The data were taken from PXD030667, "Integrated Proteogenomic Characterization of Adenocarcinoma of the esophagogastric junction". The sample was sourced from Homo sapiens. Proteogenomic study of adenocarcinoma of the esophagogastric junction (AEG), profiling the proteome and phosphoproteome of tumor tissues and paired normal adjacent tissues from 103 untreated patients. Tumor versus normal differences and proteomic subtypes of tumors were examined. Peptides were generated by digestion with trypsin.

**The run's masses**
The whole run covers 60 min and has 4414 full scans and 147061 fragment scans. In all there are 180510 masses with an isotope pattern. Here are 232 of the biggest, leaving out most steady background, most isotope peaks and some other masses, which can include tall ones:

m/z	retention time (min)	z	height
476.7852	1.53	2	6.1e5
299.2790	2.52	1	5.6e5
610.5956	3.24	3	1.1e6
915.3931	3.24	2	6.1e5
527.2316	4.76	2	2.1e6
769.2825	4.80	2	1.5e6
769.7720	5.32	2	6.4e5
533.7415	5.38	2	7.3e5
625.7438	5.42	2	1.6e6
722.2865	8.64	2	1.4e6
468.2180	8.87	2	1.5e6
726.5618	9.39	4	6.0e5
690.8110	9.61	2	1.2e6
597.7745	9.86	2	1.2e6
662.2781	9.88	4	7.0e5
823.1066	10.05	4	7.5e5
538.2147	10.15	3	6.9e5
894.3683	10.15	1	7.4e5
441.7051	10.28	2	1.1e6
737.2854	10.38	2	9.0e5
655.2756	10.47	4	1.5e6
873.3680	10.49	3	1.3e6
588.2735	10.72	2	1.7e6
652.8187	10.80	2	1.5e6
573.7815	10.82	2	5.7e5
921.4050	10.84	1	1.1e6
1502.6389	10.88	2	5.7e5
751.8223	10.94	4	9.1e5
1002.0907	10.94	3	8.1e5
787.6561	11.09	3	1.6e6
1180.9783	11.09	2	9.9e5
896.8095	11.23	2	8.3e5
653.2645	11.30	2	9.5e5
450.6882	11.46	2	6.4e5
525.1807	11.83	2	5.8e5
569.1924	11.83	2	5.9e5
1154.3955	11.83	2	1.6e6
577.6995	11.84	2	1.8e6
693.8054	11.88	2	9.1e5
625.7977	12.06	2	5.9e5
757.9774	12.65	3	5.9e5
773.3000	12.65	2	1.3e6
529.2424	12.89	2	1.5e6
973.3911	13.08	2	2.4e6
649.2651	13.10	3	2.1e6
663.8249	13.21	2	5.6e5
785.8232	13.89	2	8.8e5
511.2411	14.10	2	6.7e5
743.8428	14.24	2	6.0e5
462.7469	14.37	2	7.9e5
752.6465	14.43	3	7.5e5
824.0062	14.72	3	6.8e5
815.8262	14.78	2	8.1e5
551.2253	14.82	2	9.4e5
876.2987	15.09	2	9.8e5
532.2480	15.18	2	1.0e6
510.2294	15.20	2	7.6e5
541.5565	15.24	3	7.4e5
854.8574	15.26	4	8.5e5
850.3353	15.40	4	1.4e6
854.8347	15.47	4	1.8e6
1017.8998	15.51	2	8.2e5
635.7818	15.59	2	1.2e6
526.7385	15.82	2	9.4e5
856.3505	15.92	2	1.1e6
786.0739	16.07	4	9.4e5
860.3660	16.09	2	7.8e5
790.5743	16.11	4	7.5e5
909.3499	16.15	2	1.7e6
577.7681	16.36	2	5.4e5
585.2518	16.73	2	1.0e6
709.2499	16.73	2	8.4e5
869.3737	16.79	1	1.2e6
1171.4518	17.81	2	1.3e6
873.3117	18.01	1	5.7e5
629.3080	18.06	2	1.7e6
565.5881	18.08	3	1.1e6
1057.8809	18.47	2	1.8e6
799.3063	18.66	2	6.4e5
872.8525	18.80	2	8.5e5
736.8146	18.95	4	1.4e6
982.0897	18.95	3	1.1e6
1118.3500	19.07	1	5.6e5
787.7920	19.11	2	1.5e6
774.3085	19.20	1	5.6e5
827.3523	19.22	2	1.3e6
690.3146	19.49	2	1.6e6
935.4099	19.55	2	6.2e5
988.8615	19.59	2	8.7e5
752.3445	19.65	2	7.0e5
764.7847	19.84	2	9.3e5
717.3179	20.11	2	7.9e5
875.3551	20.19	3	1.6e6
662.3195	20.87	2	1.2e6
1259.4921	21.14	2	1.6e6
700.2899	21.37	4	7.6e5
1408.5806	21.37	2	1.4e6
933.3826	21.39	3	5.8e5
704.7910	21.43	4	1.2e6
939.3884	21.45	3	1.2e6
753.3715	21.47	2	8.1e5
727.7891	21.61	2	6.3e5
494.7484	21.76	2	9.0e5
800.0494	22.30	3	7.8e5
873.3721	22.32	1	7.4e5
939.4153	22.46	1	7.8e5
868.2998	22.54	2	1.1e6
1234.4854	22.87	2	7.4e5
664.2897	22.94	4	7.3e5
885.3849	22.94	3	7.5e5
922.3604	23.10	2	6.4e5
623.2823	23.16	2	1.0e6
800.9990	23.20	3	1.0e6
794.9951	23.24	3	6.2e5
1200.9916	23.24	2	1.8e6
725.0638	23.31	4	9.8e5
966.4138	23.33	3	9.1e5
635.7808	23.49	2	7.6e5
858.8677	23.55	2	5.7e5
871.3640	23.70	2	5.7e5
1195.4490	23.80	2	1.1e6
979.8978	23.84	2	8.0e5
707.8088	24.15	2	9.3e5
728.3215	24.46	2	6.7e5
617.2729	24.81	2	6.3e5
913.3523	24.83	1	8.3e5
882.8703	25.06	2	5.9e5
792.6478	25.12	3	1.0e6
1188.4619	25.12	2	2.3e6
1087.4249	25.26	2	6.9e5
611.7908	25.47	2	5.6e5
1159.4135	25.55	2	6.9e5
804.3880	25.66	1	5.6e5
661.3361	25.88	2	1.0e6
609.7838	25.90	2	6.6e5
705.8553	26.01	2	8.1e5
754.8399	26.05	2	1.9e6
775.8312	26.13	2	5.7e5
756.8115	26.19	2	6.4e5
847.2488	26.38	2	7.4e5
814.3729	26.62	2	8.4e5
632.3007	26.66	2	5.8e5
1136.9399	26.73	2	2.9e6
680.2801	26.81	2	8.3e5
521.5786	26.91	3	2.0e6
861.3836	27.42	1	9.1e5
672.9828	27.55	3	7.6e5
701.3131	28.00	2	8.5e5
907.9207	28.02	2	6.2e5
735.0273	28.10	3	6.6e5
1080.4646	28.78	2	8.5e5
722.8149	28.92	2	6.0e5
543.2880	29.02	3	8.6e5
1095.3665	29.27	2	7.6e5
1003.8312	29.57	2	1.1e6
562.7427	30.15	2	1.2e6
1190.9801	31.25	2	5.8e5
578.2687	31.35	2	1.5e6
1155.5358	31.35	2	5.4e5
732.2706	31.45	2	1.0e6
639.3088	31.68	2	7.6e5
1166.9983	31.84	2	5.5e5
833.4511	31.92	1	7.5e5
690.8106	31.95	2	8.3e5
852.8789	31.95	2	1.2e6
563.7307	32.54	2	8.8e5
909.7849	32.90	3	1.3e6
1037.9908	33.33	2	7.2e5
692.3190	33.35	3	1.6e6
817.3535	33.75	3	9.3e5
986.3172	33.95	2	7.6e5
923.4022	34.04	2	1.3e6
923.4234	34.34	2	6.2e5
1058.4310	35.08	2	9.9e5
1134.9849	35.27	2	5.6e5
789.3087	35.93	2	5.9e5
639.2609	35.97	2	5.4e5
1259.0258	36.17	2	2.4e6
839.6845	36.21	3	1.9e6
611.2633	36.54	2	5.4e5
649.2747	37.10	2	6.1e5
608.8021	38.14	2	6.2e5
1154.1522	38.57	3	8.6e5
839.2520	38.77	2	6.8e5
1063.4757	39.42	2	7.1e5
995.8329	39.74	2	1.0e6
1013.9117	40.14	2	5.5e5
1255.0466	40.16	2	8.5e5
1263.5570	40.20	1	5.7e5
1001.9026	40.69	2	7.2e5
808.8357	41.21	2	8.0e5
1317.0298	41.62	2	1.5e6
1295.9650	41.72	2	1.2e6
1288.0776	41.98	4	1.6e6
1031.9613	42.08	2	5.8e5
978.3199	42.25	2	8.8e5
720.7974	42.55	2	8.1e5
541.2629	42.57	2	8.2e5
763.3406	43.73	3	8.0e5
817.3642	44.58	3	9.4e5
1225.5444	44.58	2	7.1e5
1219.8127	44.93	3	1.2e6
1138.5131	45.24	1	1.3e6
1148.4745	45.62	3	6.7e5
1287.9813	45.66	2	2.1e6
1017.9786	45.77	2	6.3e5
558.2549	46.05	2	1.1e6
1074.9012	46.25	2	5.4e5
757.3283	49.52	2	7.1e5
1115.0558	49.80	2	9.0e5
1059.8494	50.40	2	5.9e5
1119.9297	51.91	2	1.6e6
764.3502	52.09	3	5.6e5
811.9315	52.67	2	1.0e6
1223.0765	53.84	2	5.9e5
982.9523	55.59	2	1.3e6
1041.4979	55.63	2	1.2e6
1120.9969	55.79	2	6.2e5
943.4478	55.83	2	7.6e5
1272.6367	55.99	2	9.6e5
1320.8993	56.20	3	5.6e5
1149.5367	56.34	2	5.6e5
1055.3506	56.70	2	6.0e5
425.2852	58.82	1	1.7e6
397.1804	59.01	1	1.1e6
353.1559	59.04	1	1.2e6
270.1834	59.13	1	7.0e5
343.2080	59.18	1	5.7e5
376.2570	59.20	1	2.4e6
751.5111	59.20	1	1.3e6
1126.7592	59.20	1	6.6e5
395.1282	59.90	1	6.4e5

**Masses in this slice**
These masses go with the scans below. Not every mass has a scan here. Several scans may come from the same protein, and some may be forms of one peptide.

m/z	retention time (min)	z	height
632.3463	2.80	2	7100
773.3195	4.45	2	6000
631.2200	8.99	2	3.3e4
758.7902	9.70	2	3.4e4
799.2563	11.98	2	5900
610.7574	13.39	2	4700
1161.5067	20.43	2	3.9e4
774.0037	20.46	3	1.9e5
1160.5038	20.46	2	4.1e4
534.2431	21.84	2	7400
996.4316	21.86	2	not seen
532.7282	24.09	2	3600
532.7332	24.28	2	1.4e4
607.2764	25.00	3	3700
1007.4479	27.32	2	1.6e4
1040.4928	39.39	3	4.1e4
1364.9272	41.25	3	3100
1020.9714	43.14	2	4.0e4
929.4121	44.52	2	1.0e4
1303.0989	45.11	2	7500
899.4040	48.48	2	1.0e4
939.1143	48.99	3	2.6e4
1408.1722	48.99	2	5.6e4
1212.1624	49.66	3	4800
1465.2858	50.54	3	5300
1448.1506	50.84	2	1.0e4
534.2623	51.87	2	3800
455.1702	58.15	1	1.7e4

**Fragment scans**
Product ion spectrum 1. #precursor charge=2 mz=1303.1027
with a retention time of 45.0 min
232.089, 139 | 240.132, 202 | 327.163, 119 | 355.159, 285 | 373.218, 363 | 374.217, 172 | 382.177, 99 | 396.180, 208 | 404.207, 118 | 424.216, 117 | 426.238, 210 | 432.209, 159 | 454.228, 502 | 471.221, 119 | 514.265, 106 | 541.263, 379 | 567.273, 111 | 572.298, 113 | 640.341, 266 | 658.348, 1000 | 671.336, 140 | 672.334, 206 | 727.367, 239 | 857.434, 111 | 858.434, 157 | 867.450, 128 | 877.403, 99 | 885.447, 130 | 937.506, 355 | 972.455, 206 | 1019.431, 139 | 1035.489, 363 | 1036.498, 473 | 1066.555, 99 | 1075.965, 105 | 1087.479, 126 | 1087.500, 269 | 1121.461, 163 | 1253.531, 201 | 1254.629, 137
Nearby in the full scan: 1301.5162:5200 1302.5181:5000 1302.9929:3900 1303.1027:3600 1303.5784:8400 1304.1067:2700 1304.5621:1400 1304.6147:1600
First choice: SSSGLPAADVSPATAEEPLS[Phospho]PSTPTR (0.85)
From: Zinc finger ZZ-type and EF-hand domain-containing protein 1 (ZZEF1, O43149)
Explained peaks:
240.132  int. PAA
355.159  int. PAAD
373.218  y3
432.209  b5
454.228  int. PAADV
541.263  int. PAADVS
640.341  y6-H2O
658.348  y6
671.336  b8
727.367  y7-H3PO4
937.506  y9-H3PO4
972.455  b11
1035.489  y9
1066.555  y10-H3PO4
1087.500  y21²⁺

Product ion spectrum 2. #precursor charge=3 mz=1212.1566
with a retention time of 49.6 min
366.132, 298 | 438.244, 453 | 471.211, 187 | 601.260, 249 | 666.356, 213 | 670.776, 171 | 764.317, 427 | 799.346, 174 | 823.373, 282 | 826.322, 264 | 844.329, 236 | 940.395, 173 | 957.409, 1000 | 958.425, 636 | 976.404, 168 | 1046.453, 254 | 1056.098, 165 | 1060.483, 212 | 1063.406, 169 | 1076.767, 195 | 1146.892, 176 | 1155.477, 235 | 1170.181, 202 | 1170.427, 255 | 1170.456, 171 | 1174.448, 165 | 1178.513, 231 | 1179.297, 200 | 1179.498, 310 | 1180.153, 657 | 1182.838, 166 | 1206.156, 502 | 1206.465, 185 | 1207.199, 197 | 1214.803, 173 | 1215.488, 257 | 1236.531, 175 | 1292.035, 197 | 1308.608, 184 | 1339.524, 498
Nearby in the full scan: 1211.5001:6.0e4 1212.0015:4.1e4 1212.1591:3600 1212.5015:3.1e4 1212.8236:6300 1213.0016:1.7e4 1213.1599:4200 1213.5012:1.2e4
First choice: GAVENEEDLPELS[Phospho]DSGDEAAWEDEDDADLPHGK (0.30); or GAVENEEDLPELSDS[Phospho]GDEAAWEDEDDADLPHGK (0.25)
The peaks do not settle the modification site.
From: Protein arginine N-methyltransferase 3 (PRMT3, O60678), if the peptide is right
Explained peaks for the leading candidate:
438.244  y4
471.211  b5
666.356  y6
670.776  y12²⁺
799.346  y14²⁺
826.322  b8-H2O
844.329  b8
940.395  b9-NH3
957.409  b9
976.404  y18-H2O²⁺
1179.498  precursor-H3PO4³⁺
1206.156  precursor-H2O³⁺
1206.465  precursor-NH3³⁺
1339.524  y24²⁺

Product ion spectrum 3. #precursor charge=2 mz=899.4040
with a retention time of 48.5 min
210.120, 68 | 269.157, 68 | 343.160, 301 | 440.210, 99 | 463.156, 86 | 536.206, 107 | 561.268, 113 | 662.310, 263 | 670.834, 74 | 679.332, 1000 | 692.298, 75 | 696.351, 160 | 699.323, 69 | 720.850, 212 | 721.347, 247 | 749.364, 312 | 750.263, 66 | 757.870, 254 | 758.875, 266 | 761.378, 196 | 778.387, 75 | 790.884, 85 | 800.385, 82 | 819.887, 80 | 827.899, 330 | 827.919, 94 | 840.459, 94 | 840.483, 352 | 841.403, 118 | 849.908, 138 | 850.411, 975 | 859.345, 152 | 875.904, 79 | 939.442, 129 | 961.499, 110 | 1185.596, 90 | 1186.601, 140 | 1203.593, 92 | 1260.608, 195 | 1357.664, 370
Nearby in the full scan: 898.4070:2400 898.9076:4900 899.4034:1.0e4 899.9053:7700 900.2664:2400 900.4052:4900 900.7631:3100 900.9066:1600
First choice: TTGT[Phospho]PPDSSLVTYELH (0.90); or T[Phospho]TGTPPDSSLVTYELH (0.10)
The peaks do not settle the modification site.
From: Dynactin subunit 2 (DCTN2, Q13561)
Explained peaks for the leading candidate:
269.157  y2
343.160  b4-H3PO4
440.210  b5-H3PO4
561.268  y4
662.310  y5
679.332  y12²⁺
720.850  y13-H3PO4²⁺
721.347  y13-H3PO4²⁺ isotope
749.364  y14-H3PO4²⁺
750.263  b7
761.378  y6
850.411  precursor-H3PO4²⁺
939.442  b10-H3PO4
961.499  y8
1260.608  y11
1357.664  y12

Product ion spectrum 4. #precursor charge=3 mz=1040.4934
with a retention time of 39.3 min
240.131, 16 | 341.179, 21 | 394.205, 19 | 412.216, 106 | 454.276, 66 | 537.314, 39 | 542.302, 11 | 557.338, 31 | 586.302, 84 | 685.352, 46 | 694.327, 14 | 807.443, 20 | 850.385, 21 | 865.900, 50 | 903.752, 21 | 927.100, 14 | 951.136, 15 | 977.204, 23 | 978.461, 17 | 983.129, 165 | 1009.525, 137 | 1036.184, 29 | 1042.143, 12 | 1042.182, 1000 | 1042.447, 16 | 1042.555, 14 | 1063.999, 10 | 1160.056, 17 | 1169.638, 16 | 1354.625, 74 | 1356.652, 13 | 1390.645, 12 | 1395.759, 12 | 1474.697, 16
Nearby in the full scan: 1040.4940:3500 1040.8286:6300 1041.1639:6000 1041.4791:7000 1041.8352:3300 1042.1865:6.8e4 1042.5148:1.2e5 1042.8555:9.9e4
First choice: TAPAAPAEDAVAAAAAAPSEPSEPSRPS[Phospho]PQPK (0.45); or TAPAAPAEDAVAAAAAAPSEPSEPS[Phospho]RPSPQPK (0.05); or TAPAAPAEDAVAAAAAAPSEPS[Phospho]EPSRPSPQPK (0.05)
The peaks do not settle the modification site.
From: Pleckstrin homology-like domain family A member 2 (PHLDA2, Q53GA4), if the peptide is right
Explained peaks for the leading candidate:
341.179  b4
394.205  b5-H2O
412.216  b5
850.385  y15²⁺
983.129  y30³⁺
1354.625  y27²⁺

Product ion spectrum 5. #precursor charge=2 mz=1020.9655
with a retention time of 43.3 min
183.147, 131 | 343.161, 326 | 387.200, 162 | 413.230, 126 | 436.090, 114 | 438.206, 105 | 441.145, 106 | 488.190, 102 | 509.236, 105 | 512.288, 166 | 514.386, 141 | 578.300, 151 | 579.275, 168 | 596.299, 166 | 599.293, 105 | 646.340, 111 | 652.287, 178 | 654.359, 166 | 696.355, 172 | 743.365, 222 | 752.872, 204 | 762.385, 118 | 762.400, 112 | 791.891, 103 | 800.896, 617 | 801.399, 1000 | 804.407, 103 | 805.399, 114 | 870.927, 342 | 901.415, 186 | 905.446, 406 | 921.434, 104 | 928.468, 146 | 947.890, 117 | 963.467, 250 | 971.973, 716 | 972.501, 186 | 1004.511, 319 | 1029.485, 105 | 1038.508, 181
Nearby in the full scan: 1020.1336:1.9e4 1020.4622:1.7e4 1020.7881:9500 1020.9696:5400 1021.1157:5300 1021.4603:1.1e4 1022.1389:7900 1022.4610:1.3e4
Against scan 3, this peptide measures about 243.12 Da heavier. Moved by the same mass, divided by the ion's charge: that scan's y2 to 512.288 (y4 here), y4 to 804.407 (y6 here), y5 to 905.446 (y7 here), y6 to 1004.511 (y8 here), y12²⁺ to 800.896 (y14²⁺ here).
First choice: TTGT[Phospho]PPDSSLVTYELHSR (0.85)
From: Dynactin subunit 2 (DCTN2, Q13561)
Explained peaks:
343.161  b4-H3PO4
441.145  b4
512.288  y4
646.340  y11²⁺
652.287  b7-H3PO4
743.365  y13-H2O²⁺
791.891  y14-H2O²⁺
800.896  y14²⁺
801.399  y14²⁺ isotope
804.407  y6
870.927  y16-H3PO4²⁺
905.446  y7
971.973  precursor-H3PO4²⁺
1004.511  y8
1038.508  b11-H3PO4

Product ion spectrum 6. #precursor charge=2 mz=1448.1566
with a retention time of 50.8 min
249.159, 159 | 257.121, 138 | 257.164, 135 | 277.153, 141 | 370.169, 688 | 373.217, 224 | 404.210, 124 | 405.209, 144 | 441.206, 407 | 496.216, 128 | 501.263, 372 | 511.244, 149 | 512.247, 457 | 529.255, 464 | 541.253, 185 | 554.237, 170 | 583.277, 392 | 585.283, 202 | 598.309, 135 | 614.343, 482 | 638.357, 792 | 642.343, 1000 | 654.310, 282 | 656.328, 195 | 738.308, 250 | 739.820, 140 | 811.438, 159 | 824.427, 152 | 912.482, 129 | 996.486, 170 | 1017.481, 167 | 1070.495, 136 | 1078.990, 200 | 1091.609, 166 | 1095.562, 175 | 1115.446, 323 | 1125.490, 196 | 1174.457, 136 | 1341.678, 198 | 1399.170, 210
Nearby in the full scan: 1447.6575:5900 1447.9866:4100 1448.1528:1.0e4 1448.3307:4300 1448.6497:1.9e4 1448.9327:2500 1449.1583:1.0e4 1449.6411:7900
First choice: LPSSSGLPAADVSPATAEEPLS[Phospho]PST[Phospho]PTR (0.65); or LPSSSGLPAADVSPATAEEPLS[Phospho]PS[Phospho]TPTR (0.20)
The peaks do not settle the modification site.
From: Zinc finger ZZ-type and EF-hand domain-containing protein 1 (ZZEF1, O43149)
Explained peaks for the leading candidate:
373.217  y3
501.263  a6
511.244  b6-H2O
529.255  b6
554.237  y4
614.343  a7
642.343  b7
738.308  y6
996.486  b11
1017.481  y9-H3PO4
1095.562  b12
1115.446  y9
1399.170  precursor-H3PO4²⁺

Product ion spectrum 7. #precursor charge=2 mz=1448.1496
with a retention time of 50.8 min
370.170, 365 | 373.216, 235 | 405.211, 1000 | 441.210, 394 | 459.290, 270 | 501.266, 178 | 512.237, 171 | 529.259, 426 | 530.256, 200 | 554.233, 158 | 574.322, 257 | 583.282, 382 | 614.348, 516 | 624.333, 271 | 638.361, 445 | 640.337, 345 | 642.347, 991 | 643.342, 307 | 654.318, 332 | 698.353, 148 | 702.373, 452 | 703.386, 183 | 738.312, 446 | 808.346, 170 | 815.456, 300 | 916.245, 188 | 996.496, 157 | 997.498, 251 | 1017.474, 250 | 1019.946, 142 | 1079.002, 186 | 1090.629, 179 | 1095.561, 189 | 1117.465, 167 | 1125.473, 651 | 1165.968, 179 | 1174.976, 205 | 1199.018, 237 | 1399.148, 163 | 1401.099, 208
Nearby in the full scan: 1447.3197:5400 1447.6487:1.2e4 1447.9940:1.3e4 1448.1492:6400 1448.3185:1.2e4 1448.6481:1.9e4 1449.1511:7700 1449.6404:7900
First choice: LPSSSGLPAADVSPATAEEPLS[Phospho]PST[Phospho]PTR (0.60); or LPSSSGLPAADVS[Phospho]PATAEEPLSPST[Phospho]PTR (0.15); or LPSSSGLPAADVSPATAEEPLS[Phospho]PS[Phospho]TPTR (0.10)
The peaks do not settle the modification site.
From: Zinc finger ZZ-type and EF-hand domain-containing protein 1 (ZZEF1, O43149)
Explained peaks for the leading candidate:
373.216  y3
501.266  a6
529.259  b6
554.233  y4
614.348  a7
624.333  b7-H2O
640.337  y6-H3PO4
642.347  b7
738.312  y6
996.496  b11
1017.474  y9-H3PO4
1095.561  b12
1399.148  precursor-H3PO4²⁺

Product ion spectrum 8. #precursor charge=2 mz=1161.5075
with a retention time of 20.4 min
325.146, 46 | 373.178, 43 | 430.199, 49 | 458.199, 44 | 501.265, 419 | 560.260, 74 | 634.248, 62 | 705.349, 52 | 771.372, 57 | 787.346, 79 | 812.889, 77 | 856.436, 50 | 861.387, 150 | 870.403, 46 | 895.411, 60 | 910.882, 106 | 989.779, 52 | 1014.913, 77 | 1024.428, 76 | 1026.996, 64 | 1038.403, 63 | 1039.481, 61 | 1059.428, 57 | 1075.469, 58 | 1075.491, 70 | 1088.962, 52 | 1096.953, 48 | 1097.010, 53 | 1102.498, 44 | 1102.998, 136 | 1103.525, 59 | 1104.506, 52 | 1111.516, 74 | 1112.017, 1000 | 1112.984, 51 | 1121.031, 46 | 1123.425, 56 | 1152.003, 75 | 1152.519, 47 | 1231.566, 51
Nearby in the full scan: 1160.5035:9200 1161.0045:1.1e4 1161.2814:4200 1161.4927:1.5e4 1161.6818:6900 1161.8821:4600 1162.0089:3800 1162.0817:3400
First choice: GDREEEVERPVSS[Phospho]PGDPEQK picked at isotope +2 (0.40); or GDREEEVERPVS[Phospho]SPGDPEQK picked at isotope +2 (0.20)
The peaks do not settle the modification site.
From: Zinc finger ZZ-type and EF-hand domain-containing protein 1 (ZZEF1, O43149), if the peptide is right
Explained peaks for the leading candidate:
458.199  b4
501.265  y4
861.387  b16-H3PO4²⁺
1014.913  b18-NH3²⁺
1111.516  precursor-H3PO4²⁺
1112.017  precursor-H3PO4²⁺ isotope
1152.003  precursor-NH3²⁺

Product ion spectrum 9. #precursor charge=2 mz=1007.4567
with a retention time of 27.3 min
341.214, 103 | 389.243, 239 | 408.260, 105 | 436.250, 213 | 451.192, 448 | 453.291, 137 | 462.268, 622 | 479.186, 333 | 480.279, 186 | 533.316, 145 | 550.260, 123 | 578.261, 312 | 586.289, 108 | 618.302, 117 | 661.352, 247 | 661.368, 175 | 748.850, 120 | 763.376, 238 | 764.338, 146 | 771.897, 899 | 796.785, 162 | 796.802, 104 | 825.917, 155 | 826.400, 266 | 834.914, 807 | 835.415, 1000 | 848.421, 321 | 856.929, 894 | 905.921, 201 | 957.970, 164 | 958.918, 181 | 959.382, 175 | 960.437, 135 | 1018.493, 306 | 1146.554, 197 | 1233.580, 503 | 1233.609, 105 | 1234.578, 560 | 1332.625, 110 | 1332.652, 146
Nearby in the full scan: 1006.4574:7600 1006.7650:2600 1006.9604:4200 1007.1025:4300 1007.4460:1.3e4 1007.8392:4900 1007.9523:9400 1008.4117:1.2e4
First choice: not identified

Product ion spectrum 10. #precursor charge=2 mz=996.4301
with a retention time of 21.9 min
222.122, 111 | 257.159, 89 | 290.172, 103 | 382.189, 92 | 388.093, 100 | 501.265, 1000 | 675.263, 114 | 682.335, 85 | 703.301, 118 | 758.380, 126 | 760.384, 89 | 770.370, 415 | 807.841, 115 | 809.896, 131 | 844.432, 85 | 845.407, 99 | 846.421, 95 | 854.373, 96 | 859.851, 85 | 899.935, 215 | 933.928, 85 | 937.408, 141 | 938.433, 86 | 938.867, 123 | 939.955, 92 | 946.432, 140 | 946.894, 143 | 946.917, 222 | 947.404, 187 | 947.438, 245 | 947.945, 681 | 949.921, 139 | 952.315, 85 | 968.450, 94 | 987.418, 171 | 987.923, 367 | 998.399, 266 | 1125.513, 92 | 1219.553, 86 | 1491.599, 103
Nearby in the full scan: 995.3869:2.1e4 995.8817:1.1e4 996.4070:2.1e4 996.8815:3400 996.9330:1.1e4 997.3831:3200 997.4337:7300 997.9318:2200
First choice: EEEVERPVSS[Phospho]PGDPEQK (0.45); or EEEVERPVS[Phospho]SPGDPEQK (0.15)
The peaks do not settle the modification site.
From: Zinc finger ZZ-type and EF-hand domain-containing protein 1 (ZZEF1, O43149), if the peptide is right
Explained peaks for the leading candidate:
257.159  y2-H2O
501.265  y4
770.370  y7
947.438  precursor-H3PO4²⁺
968.450  b8
987.418  precursor-H2O²⁺
987.923  precursor-NH3²⁺
1491.599  b13

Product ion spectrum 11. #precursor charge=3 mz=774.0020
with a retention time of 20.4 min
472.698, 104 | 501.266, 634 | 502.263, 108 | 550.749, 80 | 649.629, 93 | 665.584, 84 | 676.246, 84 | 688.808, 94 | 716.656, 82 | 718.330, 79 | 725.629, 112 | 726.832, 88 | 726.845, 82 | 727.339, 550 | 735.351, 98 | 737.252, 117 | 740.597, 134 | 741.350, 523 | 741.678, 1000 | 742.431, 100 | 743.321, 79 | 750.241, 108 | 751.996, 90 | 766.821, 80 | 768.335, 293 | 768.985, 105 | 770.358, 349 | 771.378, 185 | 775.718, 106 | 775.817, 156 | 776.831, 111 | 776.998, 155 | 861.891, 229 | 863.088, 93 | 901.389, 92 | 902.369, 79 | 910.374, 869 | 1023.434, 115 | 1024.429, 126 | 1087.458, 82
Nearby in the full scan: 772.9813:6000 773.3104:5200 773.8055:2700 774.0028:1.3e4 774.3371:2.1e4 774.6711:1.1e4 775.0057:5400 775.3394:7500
First choice: GDREEEVERPVSS[Phospho]PGDPEQK (0.65); or GDREEEVERPVS[Phospho]SPGDPEQK (0.20)
The peaks do not settle the modification site.
From: Zinc finger ZZ-type and EF-hand domain-containing protein 1 (ZZEF1, O43149)
Explained peaks for the leading candidate:
472.698  b8²⁺
501.266  y4
550.749  b9²⁺
688.808  y12²⁺
716.656  y18³⁺
726.845  b13-H3PO4²⁺
741.350  precursor-H3PO4³⁺
741.678  precursor-H3PO4³⁺ isotope
766.821  b13-H2O²⁺
768.335  precursor-NH3³⁺
770.358  y7
775.817  b13²⁺
901.389  b16-H2O²⁺
910.374  b16²⁺
1023.434  b18²⁺
1087.458  b19²⁺

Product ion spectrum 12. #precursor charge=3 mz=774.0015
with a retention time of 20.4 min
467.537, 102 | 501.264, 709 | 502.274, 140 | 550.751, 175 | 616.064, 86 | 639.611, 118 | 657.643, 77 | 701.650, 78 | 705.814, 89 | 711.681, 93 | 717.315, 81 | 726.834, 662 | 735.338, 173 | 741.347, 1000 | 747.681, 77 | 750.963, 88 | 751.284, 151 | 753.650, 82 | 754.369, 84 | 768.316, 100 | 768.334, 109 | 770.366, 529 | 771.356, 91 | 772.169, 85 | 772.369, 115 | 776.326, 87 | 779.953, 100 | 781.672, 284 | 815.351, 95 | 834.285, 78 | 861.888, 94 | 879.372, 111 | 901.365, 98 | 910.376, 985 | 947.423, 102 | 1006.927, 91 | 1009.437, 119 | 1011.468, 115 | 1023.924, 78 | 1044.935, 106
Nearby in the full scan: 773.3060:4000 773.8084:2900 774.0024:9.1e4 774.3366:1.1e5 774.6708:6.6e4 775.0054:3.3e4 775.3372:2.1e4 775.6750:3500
First choice: GDREEEVERPVSS[Phospho]PGDPEQK (0.50); or GDREEEVERPVS[Phospho]SPGDPEQK (0.10)
The peaks do not settle the modification site.
From: Zinc finger ZZ-type and EF-hand domain-containing protein 1 (ZZEF1, O43149), if the peptide is right
Explained peaks for the leading candidate:
501.264  y4
550.751  b9²⁺
726.834  b13-H3PO4²⁺
741.347  precursor-H3PO4³⁺
768.334  precursor-NH3³⁺
770.366  y7
815.351  b7
901.365  b16-H2O²⁺
910.376  b16²⁺

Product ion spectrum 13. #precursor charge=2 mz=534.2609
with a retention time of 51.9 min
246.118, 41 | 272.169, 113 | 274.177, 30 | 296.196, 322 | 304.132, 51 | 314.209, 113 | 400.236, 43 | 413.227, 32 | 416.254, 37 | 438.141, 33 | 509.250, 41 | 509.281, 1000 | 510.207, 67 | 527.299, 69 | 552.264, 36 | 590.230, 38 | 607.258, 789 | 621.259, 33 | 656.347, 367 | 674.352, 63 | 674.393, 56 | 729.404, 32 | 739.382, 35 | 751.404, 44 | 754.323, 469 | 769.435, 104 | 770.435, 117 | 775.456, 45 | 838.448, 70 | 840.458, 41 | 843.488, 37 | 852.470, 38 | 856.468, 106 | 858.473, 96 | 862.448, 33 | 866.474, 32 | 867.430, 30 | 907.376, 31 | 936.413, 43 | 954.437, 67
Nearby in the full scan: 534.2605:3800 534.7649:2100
First choice: LSLFPAS[Phospho]PR (0.99)
From: Pleckstrin homology-like domain family A member 2 (PHLDA2, Q53GA4)
Explained peaks:
272.169  y2
296.196  b3-H2O
304.132  y5²⁺
314.209  b3
509.281  y5-H3PO4
510.207  y4
590.230  y5-NH3
607.258  y5
656.347  y6-H3PO4
754.323  y6
769.435  y7-H3PO4
856.468  y8-H3PO4
954.437  y8

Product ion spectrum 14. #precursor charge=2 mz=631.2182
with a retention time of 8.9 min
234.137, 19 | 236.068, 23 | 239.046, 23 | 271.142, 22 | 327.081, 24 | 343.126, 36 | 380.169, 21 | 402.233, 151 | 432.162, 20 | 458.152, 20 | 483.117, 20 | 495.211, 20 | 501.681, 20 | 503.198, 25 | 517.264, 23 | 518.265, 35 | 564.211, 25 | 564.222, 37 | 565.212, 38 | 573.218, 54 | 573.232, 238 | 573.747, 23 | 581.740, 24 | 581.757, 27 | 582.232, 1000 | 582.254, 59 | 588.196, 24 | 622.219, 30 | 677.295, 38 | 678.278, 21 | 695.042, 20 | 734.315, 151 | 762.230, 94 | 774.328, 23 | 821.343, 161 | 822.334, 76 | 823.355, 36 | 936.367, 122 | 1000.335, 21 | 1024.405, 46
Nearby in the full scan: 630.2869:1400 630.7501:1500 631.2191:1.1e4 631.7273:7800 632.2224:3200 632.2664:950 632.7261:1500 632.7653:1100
First choice: S[Phospho]ASDSGC[Carbamidomethyl]DPASK (0.55); or SAS[Phospho]DSGC[Carbamidomethyl]DPASK (0.45)
The peaks do not settle the modification site.
From: Lysine-specific demethylase 3B (KDM3B, Q7LBC6)
Explained peaks for the leading candidate:
239.046  b2
343.126  b4-H3PO4
402.233  y4
503.198  y10-H2O²⁺
517.264  y5
582.232  precursor-H3PO4²⁺
622.219  precursor-H2O²⁺
677.295  y6
734.315  y7
762.230  b8-H3PO4
821.343  y8
936.367  y9

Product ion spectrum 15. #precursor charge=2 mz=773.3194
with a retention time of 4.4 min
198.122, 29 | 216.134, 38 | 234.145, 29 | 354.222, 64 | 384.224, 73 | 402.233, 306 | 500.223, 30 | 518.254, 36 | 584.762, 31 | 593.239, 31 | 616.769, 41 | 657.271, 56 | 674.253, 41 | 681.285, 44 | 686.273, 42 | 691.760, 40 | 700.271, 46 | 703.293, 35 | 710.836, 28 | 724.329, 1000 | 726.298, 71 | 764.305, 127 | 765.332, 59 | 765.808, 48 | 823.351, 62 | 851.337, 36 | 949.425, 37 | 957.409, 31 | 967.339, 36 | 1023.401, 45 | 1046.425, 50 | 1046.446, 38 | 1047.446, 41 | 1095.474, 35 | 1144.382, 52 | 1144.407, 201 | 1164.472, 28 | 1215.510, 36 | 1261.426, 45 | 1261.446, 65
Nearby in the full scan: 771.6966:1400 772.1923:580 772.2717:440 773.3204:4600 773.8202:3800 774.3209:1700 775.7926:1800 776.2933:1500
First choice: RKS[Phospho]ASDSGC[Carbamidomethyl]DPASK (0.80); or RKSAS[Phospho]DSGC[Carbamidomethyl]DPASK (0.05)
The peaks do not settle the modification site.
From: Lysine-specific demethylase 3B (KDM3B, Q7LBC6)
Explained peaks for the leading candidate:
216.134  y2-H2O
234.145  y2
354.222  b3-H3PO4
384.224  y4-H2O
402.233  y4
593.239  b5-NH3
686.273  y13-H2O²⁺
691.760  b13-NH3²⁺
700.271  b13²⁺
724.329  precursor-H3PO4²⁺
764.305  precursor-H2O²⁺
851.337  b8-H2O
1023.401  y10
1046.425  b10-H3PO4
1144.407  b10
1261.446  y12

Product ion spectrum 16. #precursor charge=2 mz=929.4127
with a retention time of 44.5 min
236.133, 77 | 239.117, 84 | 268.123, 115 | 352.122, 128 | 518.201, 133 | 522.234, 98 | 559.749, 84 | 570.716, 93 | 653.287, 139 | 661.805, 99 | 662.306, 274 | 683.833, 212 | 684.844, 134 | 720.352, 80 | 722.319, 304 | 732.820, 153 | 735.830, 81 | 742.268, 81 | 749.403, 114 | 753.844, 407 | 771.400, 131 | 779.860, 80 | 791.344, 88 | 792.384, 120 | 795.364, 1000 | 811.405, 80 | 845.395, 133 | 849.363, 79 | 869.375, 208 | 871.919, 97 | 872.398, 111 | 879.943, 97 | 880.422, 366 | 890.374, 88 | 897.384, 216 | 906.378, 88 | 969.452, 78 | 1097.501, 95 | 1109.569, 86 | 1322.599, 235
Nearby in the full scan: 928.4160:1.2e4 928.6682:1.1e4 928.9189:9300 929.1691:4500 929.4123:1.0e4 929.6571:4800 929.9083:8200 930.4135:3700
First choice: AVT[Phospho]PSPEQVFAEC[Carbamidomethyl]SQK (0.98)
From: Zinc finger ZZ-type and EF-hand domain-containing protein 1 (ZZEF1, O43149)
Explained peaks:
352.122  b3
518.201  b5-H2O
522.234  y4
653.287  y11-NH3²⁺
661.805  y11²⁺
722.319  y6
753.844  y13²⁺
792.384  b8-H3PO4
795.364  y14-H3PO4²⁺
869.375  y7
880.422  precursor-H3PO4²⁺
890.374  b8
1109.569  b11-H3PO4
1322.599  y11

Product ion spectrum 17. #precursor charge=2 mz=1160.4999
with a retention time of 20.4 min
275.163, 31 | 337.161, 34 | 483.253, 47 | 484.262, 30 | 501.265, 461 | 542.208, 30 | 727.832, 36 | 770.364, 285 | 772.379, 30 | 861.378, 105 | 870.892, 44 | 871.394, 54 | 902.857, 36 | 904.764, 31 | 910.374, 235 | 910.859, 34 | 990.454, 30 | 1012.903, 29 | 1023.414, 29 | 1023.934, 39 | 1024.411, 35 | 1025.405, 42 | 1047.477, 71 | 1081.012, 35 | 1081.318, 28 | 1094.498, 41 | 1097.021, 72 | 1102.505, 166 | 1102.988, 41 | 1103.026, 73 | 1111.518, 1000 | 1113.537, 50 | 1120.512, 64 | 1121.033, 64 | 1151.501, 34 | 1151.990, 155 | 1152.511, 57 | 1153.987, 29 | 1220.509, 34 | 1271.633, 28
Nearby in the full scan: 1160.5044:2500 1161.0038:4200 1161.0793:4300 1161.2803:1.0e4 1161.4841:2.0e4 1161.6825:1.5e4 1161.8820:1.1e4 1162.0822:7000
First choice: GDREEEVERPVSS[Phospho]PGDPEQK (0.80); or GDREEEVERPVS[Phospho]SPGDPEQK (0.10)
The peaks do not settle the modification site.
From: Zinc finger ZZ-type and EF-hand domain-containing protein 1 (ZZEF1, O43149)
Explained peaks for the leading candidate:
483.253  y4-H2O
501.265  y4
770.364  y7
861.378  b16-H3PO4²⁺
910.374  b16²⁺
1023.414  b18²⁺
1111.518  precursor-H3PO4²⁺
1151.501  precursor-H2O²⁺
1151.990  precursor-NH3²⁺
1220.509  y11

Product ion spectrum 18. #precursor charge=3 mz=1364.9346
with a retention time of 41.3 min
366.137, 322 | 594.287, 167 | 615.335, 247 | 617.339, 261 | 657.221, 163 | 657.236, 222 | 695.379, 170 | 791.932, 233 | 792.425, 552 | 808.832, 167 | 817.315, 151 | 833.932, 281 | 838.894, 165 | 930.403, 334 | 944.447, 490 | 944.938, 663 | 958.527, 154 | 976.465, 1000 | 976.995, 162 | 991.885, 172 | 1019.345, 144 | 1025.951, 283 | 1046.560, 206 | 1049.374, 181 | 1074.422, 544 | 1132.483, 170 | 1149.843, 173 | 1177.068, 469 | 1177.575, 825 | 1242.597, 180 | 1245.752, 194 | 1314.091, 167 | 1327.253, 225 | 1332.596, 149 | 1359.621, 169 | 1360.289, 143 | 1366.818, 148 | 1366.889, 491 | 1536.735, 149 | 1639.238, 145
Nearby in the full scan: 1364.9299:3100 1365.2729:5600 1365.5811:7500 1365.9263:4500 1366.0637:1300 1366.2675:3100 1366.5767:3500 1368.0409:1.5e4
First choice: DPSC[Carbamidomethyl]QTQISDS[Phospho]PADASPPTGLPDAEDSEVSSQKPIEEK (0.30); or DPSC[Carbamidomethyl]QTQISDSPADAS[Phospho]PPTGLPDAEDSEVSSQKPIEEK (0.20)
The peaks do not settle the modification site.
From: Zinc finger ZZ-type and EF-hand domain-containing protein 1 (ZZEF1, O43149), if the peptide is right
Explained peaks for the leading candidate:
615.335  y5
817.315  b7
930.403  b8
944.447  y17²⁺
958.527  y8
1177.068  y22²⁺
1177.575  y22²⁺ isotope

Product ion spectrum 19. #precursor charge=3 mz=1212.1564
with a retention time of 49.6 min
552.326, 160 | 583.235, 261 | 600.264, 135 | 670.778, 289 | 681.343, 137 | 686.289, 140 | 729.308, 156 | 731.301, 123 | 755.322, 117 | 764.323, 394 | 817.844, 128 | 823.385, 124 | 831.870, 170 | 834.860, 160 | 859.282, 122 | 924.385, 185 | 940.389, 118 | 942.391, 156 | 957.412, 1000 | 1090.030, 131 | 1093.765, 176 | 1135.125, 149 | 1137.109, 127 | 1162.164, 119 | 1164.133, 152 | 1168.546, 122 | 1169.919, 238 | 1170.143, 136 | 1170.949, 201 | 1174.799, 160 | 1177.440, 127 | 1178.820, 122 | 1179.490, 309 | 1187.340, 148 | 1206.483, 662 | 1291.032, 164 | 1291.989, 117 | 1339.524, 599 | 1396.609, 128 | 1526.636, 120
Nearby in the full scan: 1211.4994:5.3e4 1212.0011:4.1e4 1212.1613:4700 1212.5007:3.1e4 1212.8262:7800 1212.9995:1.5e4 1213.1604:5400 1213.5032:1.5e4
First choice: GAVENEEDLPELSDS[Phospho]GDEAAWEDEDDADLPHGK (0.30); or GAVENEEDLPELS[Phospho]DSGDEAAWEDEDDADLPHGK (0.30)
The peaks do not settle the modification site.
From: Protein arginine N-methyltransferase 3 (PRMT3, O60678), if the peptide is right
Explained peaks for the leading candidate:
583.235  b6-NH3
600.264  b6
670.778  y12²⁺
729.308  b7
755.322  y13-NH3²⁺
834.860  y15²⁺
940.389  b9-NH3
957.412  b9
1169.919  y21²⁺
1179.490  precursor-H3PO4³⁺
1206.483  precursor-NH3³⁺
1339.524  y24²⁺
1526.636  y13

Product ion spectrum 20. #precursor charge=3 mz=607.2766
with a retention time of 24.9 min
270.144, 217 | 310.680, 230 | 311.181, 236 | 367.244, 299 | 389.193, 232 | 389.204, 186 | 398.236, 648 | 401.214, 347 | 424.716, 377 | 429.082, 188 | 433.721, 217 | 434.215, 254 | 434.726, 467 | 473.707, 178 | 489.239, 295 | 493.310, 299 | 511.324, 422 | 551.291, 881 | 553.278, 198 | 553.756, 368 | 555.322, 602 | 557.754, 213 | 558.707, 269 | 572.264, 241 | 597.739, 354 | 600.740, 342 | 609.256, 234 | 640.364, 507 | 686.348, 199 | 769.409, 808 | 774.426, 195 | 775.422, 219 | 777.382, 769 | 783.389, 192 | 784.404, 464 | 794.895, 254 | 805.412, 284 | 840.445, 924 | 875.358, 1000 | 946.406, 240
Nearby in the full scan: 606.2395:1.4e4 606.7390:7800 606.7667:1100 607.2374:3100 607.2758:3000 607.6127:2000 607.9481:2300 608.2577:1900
First choice: no reliable match

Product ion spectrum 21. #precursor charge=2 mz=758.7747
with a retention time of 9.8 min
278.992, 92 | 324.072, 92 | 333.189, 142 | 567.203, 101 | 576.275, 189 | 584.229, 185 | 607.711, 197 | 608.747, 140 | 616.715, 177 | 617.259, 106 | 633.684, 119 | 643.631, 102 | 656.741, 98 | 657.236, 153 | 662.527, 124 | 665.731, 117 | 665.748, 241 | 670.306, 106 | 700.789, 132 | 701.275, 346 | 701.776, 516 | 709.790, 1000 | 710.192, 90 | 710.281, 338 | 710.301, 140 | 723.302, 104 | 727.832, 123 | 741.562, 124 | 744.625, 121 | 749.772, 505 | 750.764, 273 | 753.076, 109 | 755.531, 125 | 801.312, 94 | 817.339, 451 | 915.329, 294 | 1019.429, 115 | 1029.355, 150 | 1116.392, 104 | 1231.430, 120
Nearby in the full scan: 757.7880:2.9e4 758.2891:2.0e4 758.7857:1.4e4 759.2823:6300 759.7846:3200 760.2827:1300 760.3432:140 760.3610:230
First choice: GEVDSNGS[Phospho]DGGEASR (0.99)
From: Lysine-specific demethylase 3B (KDM3B, Q7LBC6)
Explained peaks:
333.189  y3
576.275  y6
584.229  b6-H2O
607.711  y12-NH3²⁺
656.741  y13-H2O²⁺
657.236  y13-NH3²⁺
665.748  y13²⁺
709.790  precursor-H3PO4²⁺
749.772  precursor-H2O²⁺
817.339  y9-H3PO4
915.329  y9
1029.355  y10
1116.392  y11
1231.430  y12

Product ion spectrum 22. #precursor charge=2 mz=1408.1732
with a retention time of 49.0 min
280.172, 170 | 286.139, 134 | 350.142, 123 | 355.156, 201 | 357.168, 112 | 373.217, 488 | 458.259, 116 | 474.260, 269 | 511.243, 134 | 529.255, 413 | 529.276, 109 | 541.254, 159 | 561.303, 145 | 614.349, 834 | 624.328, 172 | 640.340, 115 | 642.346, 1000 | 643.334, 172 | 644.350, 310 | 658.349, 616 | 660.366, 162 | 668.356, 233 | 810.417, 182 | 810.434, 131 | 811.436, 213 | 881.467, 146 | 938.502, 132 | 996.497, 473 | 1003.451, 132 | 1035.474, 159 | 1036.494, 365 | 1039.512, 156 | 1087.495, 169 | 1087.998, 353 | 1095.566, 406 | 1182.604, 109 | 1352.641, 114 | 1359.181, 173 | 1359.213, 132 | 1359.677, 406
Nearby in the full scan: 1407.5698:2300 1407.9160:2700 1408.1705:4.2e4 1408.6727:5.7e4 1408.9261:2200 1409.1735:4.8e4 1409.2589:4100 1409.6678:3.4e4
Against scan 1, this peptide measures about 210.14 Da heavier. The peaks in common include that scan's y3, y6, y9 and y21²⁺. Shifted by that mass: that scan's b5 to 642.346 (b7 here), b8 to 881.467 (b10 here), b11 to 1182.604 (b13 here).
First choice: LPSSSGLPAADVSPATAEEPLS[Phospho]PSTPTR (0.90)
From: Zinc finger ZZ-type and EF-hand domain-containing protein 1 (ZZEF1, O43149)
Explained peaks:
286.139  int. ADV
355.156  int. PAAD
373.217  y3
474.260  y4
511.243  b6-H2O
529.255  b6
561.303  y5
614.349  a7
624.328  b7-H2O
640.340  y6-H2O
642.346  b7
658.349  y6
810.434  b9
881.467  b10
996.497  b11
1003.451  y19²⁺
1035.474  y9
1087.495  y21²⁺
1087.998  y21²⁺ isotope
1095.566  b12
1182.604  b13
1359.181  precursor-H3PO4²⁺
1359.677  precursor-H3PO4²⁺ isotope

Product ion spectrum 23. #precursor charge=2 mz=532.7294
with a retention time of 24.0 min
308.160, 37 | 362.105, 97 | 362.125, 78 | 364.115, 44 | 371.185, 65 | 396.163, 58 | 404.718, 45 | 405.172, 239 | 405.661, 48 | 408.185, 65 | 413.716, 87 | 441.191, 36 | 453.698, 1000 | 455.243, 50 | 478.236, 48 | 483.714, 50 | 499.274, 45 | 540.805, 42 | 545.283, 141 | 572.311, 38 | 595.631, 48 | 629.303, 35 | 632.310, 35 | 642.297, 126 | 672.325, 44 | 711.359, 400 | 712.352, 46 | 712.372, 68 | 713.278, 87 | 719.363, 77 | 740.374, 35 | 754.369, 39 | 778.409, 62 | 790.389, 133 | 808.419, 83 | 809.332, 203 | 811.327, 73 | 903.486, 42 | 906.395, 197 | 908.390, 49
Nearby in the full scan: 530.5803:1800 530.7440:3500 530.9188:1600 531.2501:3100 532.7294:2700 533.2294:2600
First choice: SAPPS[Phospho]PLC[Carbamidomethyl]R (0.90)
From: PHD finger protein 1 (PHF1, O43189)
Explained peaks:
396.163  y6-H2O²⁺
404.718  y7-H3PO4²⁺
405.172  y6²⁺
453.698  y7²⁺
545.283  y4
711.359  y6-H3PO4
808.419  y7-H3PO4
809.332  y6
906.395  y7

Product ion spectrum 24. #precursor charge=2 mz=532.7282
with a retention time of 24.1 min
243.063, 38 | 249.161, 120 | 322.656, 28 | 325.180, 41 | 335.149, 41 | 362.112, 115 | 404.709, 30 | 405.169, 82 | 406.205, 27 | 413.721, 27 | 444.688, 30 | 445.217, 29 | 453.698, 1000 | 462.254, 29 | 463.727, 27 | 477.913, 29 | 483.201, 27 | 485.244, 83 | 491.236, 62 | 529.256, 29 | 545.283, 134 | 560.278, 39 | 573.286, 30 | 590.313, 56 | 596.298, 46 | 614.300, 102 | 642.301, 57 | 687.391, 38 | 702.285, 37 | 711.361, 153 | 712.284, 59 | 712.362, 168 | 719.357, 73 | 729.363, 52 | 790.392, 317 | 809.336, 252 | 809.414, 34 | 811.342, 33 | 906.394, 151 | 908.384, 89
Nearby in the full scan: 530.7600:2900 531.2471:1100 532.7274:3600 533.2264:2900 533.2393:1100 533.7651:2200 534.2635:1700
Same precursor as scan 23 and at about the same time. Shared peaks include scan 23's y4, y6, y6²⁺, y7 and y7²⁺.
First choice: SAPPS[Phospho]PLC[Carbamidomethyl]R (0.99)
From: PHD finger protein 1 (PHF1, O43189)
Explained peaks:
335.149  y2
362.112  int. PPS[Phospho]
404.709  y7-H3PO4²⁺
405.169  y6²⁺
444.688  y7-H2O²⁺
453.698  y7²⁺
545.283  y4
711.361  y6-H3PO4
712.284  y5
809.336  y6
906.394  y7

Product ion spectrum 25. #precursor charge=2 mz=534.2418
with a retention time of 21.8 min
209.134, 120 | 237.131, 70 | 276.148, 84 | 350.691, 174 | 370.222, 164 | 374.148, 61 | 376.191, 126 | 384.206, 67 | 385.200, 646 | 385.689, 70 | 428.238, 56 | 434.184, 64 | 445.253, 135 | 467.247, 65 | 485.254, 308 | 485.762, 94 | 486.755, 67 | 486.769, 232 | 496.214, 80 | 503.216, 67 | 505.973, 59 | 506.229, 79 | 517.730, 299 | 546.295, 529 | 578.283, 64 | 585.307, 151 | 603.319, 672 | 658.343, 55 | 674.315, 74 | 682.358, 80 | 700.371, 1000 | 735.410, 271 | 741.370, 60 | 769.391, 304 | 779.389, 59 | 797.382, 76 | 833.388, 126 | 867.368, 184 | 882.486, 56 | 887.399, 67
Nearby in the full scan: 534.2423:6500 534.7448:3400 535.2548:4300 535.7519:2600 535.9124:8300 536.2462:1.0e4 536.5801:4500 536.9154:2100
First choice: SLS[Phospho]PGTGGGVR (0.99)
From: PHD finger protein 1 (PHF1, O43189)
Explained peaks:
350.691  y8²⁺
385.200  y9-H3PO4²⁺
434.184  y9²⁺
445.253  y5
485.254  precursor-H3PO4²⁺
546.295  y6
585.307  y7-H2O
603.319  y7
682.358  y8-H2O
700.371  y8
769.391  y9-H3PO4
867.368  y9
882.486  y10-H3PO4

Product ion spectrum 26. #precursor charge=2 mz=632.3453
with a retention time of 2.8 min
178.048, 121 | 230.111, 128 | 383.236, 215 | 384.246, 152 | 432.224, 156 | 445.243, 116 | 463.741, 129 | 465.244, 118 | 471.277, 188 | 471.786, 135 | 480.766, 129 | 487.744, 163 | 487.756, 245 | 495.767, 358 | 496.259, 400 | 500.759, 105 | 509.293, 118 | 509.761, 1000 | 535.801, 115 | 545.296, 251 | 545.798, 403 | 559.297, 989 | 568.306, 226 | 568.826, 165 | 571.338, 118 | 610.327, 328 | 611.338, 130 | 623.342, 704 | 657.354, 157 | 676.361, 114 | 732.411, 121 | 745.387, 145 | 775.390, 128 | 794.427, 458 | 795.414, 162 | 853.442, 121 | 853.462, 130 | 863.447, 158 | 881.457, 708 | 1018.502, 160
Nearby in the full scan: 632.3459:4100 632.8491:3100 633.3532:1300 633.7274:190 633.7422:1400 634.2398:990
First choice: TQRIASHSHVK (0.99)
From: RuvB-like 1 (RUVBL1, Q9Y265)
Explained peaks:
230.111  b2
383.236  y3
432.224  b8-H2O²⁺
500.759  b9-H2O²⁺
509.293  y9-NH3²⁺
509.761  b9²⁺
559.297  b10²⁺
623.342  precursor-H2O²⁺
676.361  y6-H2O
794.427  b7
853.462  a8
863.447  b8-H2O
881.457  b8
1018.502  b9

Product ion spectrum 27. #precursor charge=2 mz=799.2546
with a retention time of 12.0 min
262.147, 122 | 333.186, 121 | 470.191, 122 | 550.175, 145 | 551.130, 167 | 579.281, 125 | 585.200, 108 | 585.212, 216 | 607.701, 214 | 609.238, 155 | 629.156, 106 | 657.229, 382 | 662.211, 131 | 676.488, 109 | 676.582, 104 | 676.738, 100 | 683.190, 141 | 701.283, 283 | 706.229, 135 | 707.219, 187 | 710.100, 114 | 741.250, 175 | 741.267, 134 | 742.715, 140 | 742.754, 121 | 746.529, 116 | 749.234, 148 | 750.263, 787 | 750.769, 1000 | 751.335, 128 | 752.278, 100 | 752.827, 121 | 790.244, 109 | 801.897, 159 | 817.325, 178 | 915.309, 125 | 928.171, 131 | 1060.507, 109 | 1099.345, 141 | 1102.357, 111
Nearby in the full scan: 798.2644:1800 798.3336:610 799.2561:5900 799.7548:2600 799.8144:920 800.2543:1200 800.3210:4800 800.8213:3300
Against scan 21, the neutral mass is about 80.96 Da heavier. Shared peaks include that scan's y3 and y9. Shifted by that mass, divided by the ion's charge: scan 21's y13²⁺ to 706.229.
First choice: GEVDS[Phospho]N[Deamidated]GS[Phospho]DGGEASR (0.60)
From: Lysine-specific demethylase 3B (KDM3B, Q7LBC6), if the peptide is right
Explained peaks:
262.147  y2
333.186  y3
470.191  b5-H3PO4
550.175  y11-H3PO4²⁺
585.212  b6-H3PO4
607.701  y12-H3PO4²⁺
657.229  y13-H3PO4²⁺
683.190  b6
706.229  y13²⁺
750.263  precursor-H3PO4²⁺
750.769  precursor-H3PO4²⁺ isotope
790.244  precursor-H2O²⁺
817.325  y9-H3PO4
915.309  y9
1099.345  y11-H3PO4

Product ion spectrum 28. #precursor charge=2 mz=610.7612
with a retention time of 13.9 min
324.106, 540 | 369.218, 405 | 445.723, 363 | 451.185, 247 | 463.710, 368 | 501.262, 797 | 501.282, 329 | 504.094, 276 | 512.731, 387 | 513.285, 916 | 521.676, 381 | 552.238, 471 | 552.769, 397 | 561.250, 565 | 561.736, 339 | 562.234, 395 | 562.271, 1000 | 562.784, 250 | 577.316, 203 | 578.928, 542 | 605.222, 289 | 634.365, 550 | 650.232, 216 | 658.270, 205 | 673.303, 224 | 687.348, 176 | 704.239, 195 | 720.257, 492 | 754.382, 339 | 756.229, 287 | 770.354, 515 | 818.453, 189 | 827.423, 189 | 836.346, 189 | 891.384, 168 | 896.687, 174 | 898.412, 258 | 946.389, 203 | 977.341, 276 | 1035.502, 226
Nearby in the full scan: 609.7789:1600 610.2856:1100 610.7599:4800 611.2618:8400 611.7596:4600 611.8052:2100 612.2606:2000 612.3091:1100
First choice: PVSS[Phospho]PGDPEQK (0.80); or PVS[Phospho]SPGDPEQK (0.20)
The peaks do not settle the modification site.
From: Zinc finger ZZ-type and EF-hand domain-containing protein 1 (ZZEF1, O43149)
Explained peaks for the leading candidate:
463.710  y9-H3PO4²⁺
501.262  y4
562.234  y10²⁺
605.222  b6
673.303  y6
720.257  b7
770.354  y7

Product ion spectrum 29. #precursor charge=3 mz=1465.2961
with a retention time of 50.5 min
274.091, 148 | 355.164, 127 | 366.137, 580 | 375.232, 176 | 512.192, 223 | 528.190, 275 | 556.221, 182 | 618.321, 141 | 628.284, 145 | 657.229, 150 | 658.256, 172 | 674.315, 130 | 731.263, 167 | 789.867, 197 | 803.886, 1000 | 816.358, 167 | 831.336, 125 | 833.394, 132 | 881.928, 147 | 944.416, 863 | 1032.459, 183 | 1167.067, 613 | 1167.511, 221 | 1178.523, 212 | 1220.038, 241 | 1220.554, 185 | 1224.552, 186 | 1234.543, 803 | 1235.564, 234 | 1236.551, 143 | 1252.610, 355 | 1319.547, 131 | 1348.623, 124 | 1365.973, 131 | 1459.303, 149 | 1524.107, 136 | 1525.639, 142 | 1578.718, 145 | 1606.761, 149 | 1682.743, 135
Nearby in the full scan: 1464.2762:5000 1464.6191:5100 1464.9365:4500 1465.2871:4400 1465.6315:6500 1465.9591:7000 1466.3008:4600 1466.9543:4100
First choice: DQT[Phospho]LTSSDEEDIYAHGLPSSSSETSVTELGPSC[Carbamidomethyl]SQQDLSR (0.20); or DQTLTS[Phospho]SDEEDIYAHGLPSSSSETSVTELGPSC[Carbamidomethyl]SQQDLSR (0.10); or DQTLT[Phospho]SSDEEDIYAHGLPSSSSETSVTELGPSC[Carbamidomethyl]SQQDLSR (0.10); or DQTLTSSDEEDIY[Phospho]AHGLPSSSSETSVTELGPSC[Carbamidomethyl]SQQDLSR (0.05)
The peaks do not settle the modification site.
From: Tectonin beta-propeller repeat-containing protein 2 (TECPR2, O15040), if the peptide is right
Explained peaks for the leading candidate:
375.232  y3
618.321  y5
628.284  b6-H3PO4
674.315  y12²⁺
833.394  y7
1032.459  y19-NH3²⁺
1220.038  y23²⁺
1234.543  y11
1459.303  precursor-H2O³⁺
1524.107  b28²⁺

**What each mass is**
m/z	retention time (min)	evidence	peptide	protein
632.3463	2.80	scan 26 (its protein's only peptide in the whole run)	TQRIASHSHVK	RUVBL1 (rests on one peptide)
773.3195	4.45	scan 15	RKS[Phospho]ASDSGC[Carbamidomethyl]DPASK (site uncertain)	KDM3B
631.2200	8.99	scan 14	S[Phospho]ASDSGC[Carbamidomethyl]DPASK (site uncertain)	KDM3B
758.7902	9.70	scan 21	GEVDSNGS[Phospho]DGGEASR	KDM3B
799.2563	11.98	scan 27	GEVDS[Phospho]N[Deamidated]GS[Phospho]DGGEASR (uncertain)	KDM3B, if the peptide is right
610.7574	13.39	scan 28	PVSS[Phospho]PGDPEQK (site uncertain)	ZZEF1
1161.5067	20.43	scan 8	GDREEEVERPVSS[Phospho]PGDPEQK picked at isotope +2 (only a guess)	ZZEF1, if the peptide is right
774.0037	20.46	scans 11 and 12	GDREEEVERPVSS[Phospho]PGDPEQK (site uncertain)	ZZEF1
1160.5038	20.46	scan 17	GDREEEVERPVSS[Phospho]PGDPEQK (site uncertain)	ZZEF1
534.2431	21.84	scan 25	SLS[Phospho]PGTGGGVR	PHF1
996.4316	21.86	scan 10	EEEVERPVSS[Phospho]PGDPEQK (only a guess)	ZZEF1, if the peptide is right
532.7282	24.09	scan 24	SAPPS[Phospho]PLC[Carbamidomethyl]R	PHF1
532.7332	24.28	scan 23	SAPPS[Phospho]PLC[Carbamidomethyl]R	PHF1
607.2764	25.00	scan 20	not assigned	-
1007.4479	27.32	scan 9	not assigned	-
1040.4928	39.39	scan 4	TAPAAPAEDAVAAAAAAPSEPSEPSRPS[Phospho]PQPK (only a guess)	PHLDA2, if the peptide is right
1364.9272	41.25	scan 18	DPSC[Carbamidomethyl]QTQISDS[Phospho]PADASPPTGLPDAEDSEVSSQKPIEEK (only a guess)	ZZEF1, if the peptide is right
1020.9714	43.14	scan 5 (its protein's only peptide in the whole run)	TTGT[Phospho]PPDSSLVTYELHSR	DCTN2 (rests on one peptide)
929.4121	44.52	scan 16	AVT[Phospho]PSPEQVFAEC[Carbamidomethyl]SQK	ZZEF1
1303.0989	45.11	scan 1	SSSGLPAADVSPATAEEPLS[Phospho]PSTPTR	ZZEF1
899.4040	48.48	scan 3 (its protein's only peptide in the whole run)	TTGT[Phospho]PPDSSLVTYELH (site uncertain)	DCTN2 (rests on one peptide)
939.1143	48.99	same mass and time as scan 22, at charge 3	LPSSSGLPAADVSPATAEEPLS[Phospho]PSTPTR	ZZEF1
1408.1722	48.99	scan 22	LPSSSGLPAADVSPATAEEPLS[Phospho]PSTPTR	ZZEF1
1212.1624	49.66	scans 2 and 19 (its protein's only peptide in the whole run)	GAVENEEDLPELS[Phospho]DSGDEAAWEDEDDADLPHGK (only a guess)	PRMT3, if the peptide is right (rests on one peptide)
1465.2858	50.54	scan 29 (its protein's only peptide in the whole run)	DQT[Phospho]LTSSDEEDIYAHGLPSSSSETSVTELGPSC[Carbamidomethyl]SQQDLSR (only a guess)	TECPR2, if the peptide is right (rests on one peptide)
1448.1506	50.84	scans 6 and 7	LPSSSGLPAADVSPATAEEPLS[Phospho]PST[Phospho]PTR (site uncertain)	ZZEF1
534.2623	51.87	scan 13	LSLFPAS[Phospho]PR	PHLDA2
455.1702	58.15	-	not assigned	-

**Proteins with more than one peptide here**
- Scans 1, 6, 7, 11, 16, 17, 22 and 28: 5 peptides of Zinc finger ZZ-type and EF-hand domain-containing protein 1 (ZZEF1, O43149). These scans cover residues 1497-1524, 2072-2087 and 2432-2451 of its 2961 residues. Scans 8, 10, 12 and 18 may belong here too.
- Scans 3 and 5: 2 peptides of Dynactin subunit 2 (DCTN2, Q13561). These scans cover residues 195-212 of its 401 residues.
- Scans 14, 15 and 21: 3 peptides of Lysine-specific demethylase 3B (KDM3B, Q7LBC6). These scans cover residues 287-300 and 307-321 of its 1761 residues. Scan 27 may belong here too.
- Scans 23, 24 and 25: 2 peptides of PHD finger protein 1 (PHF1, O43189). These scans cover residues 511-530 of its 567 residues.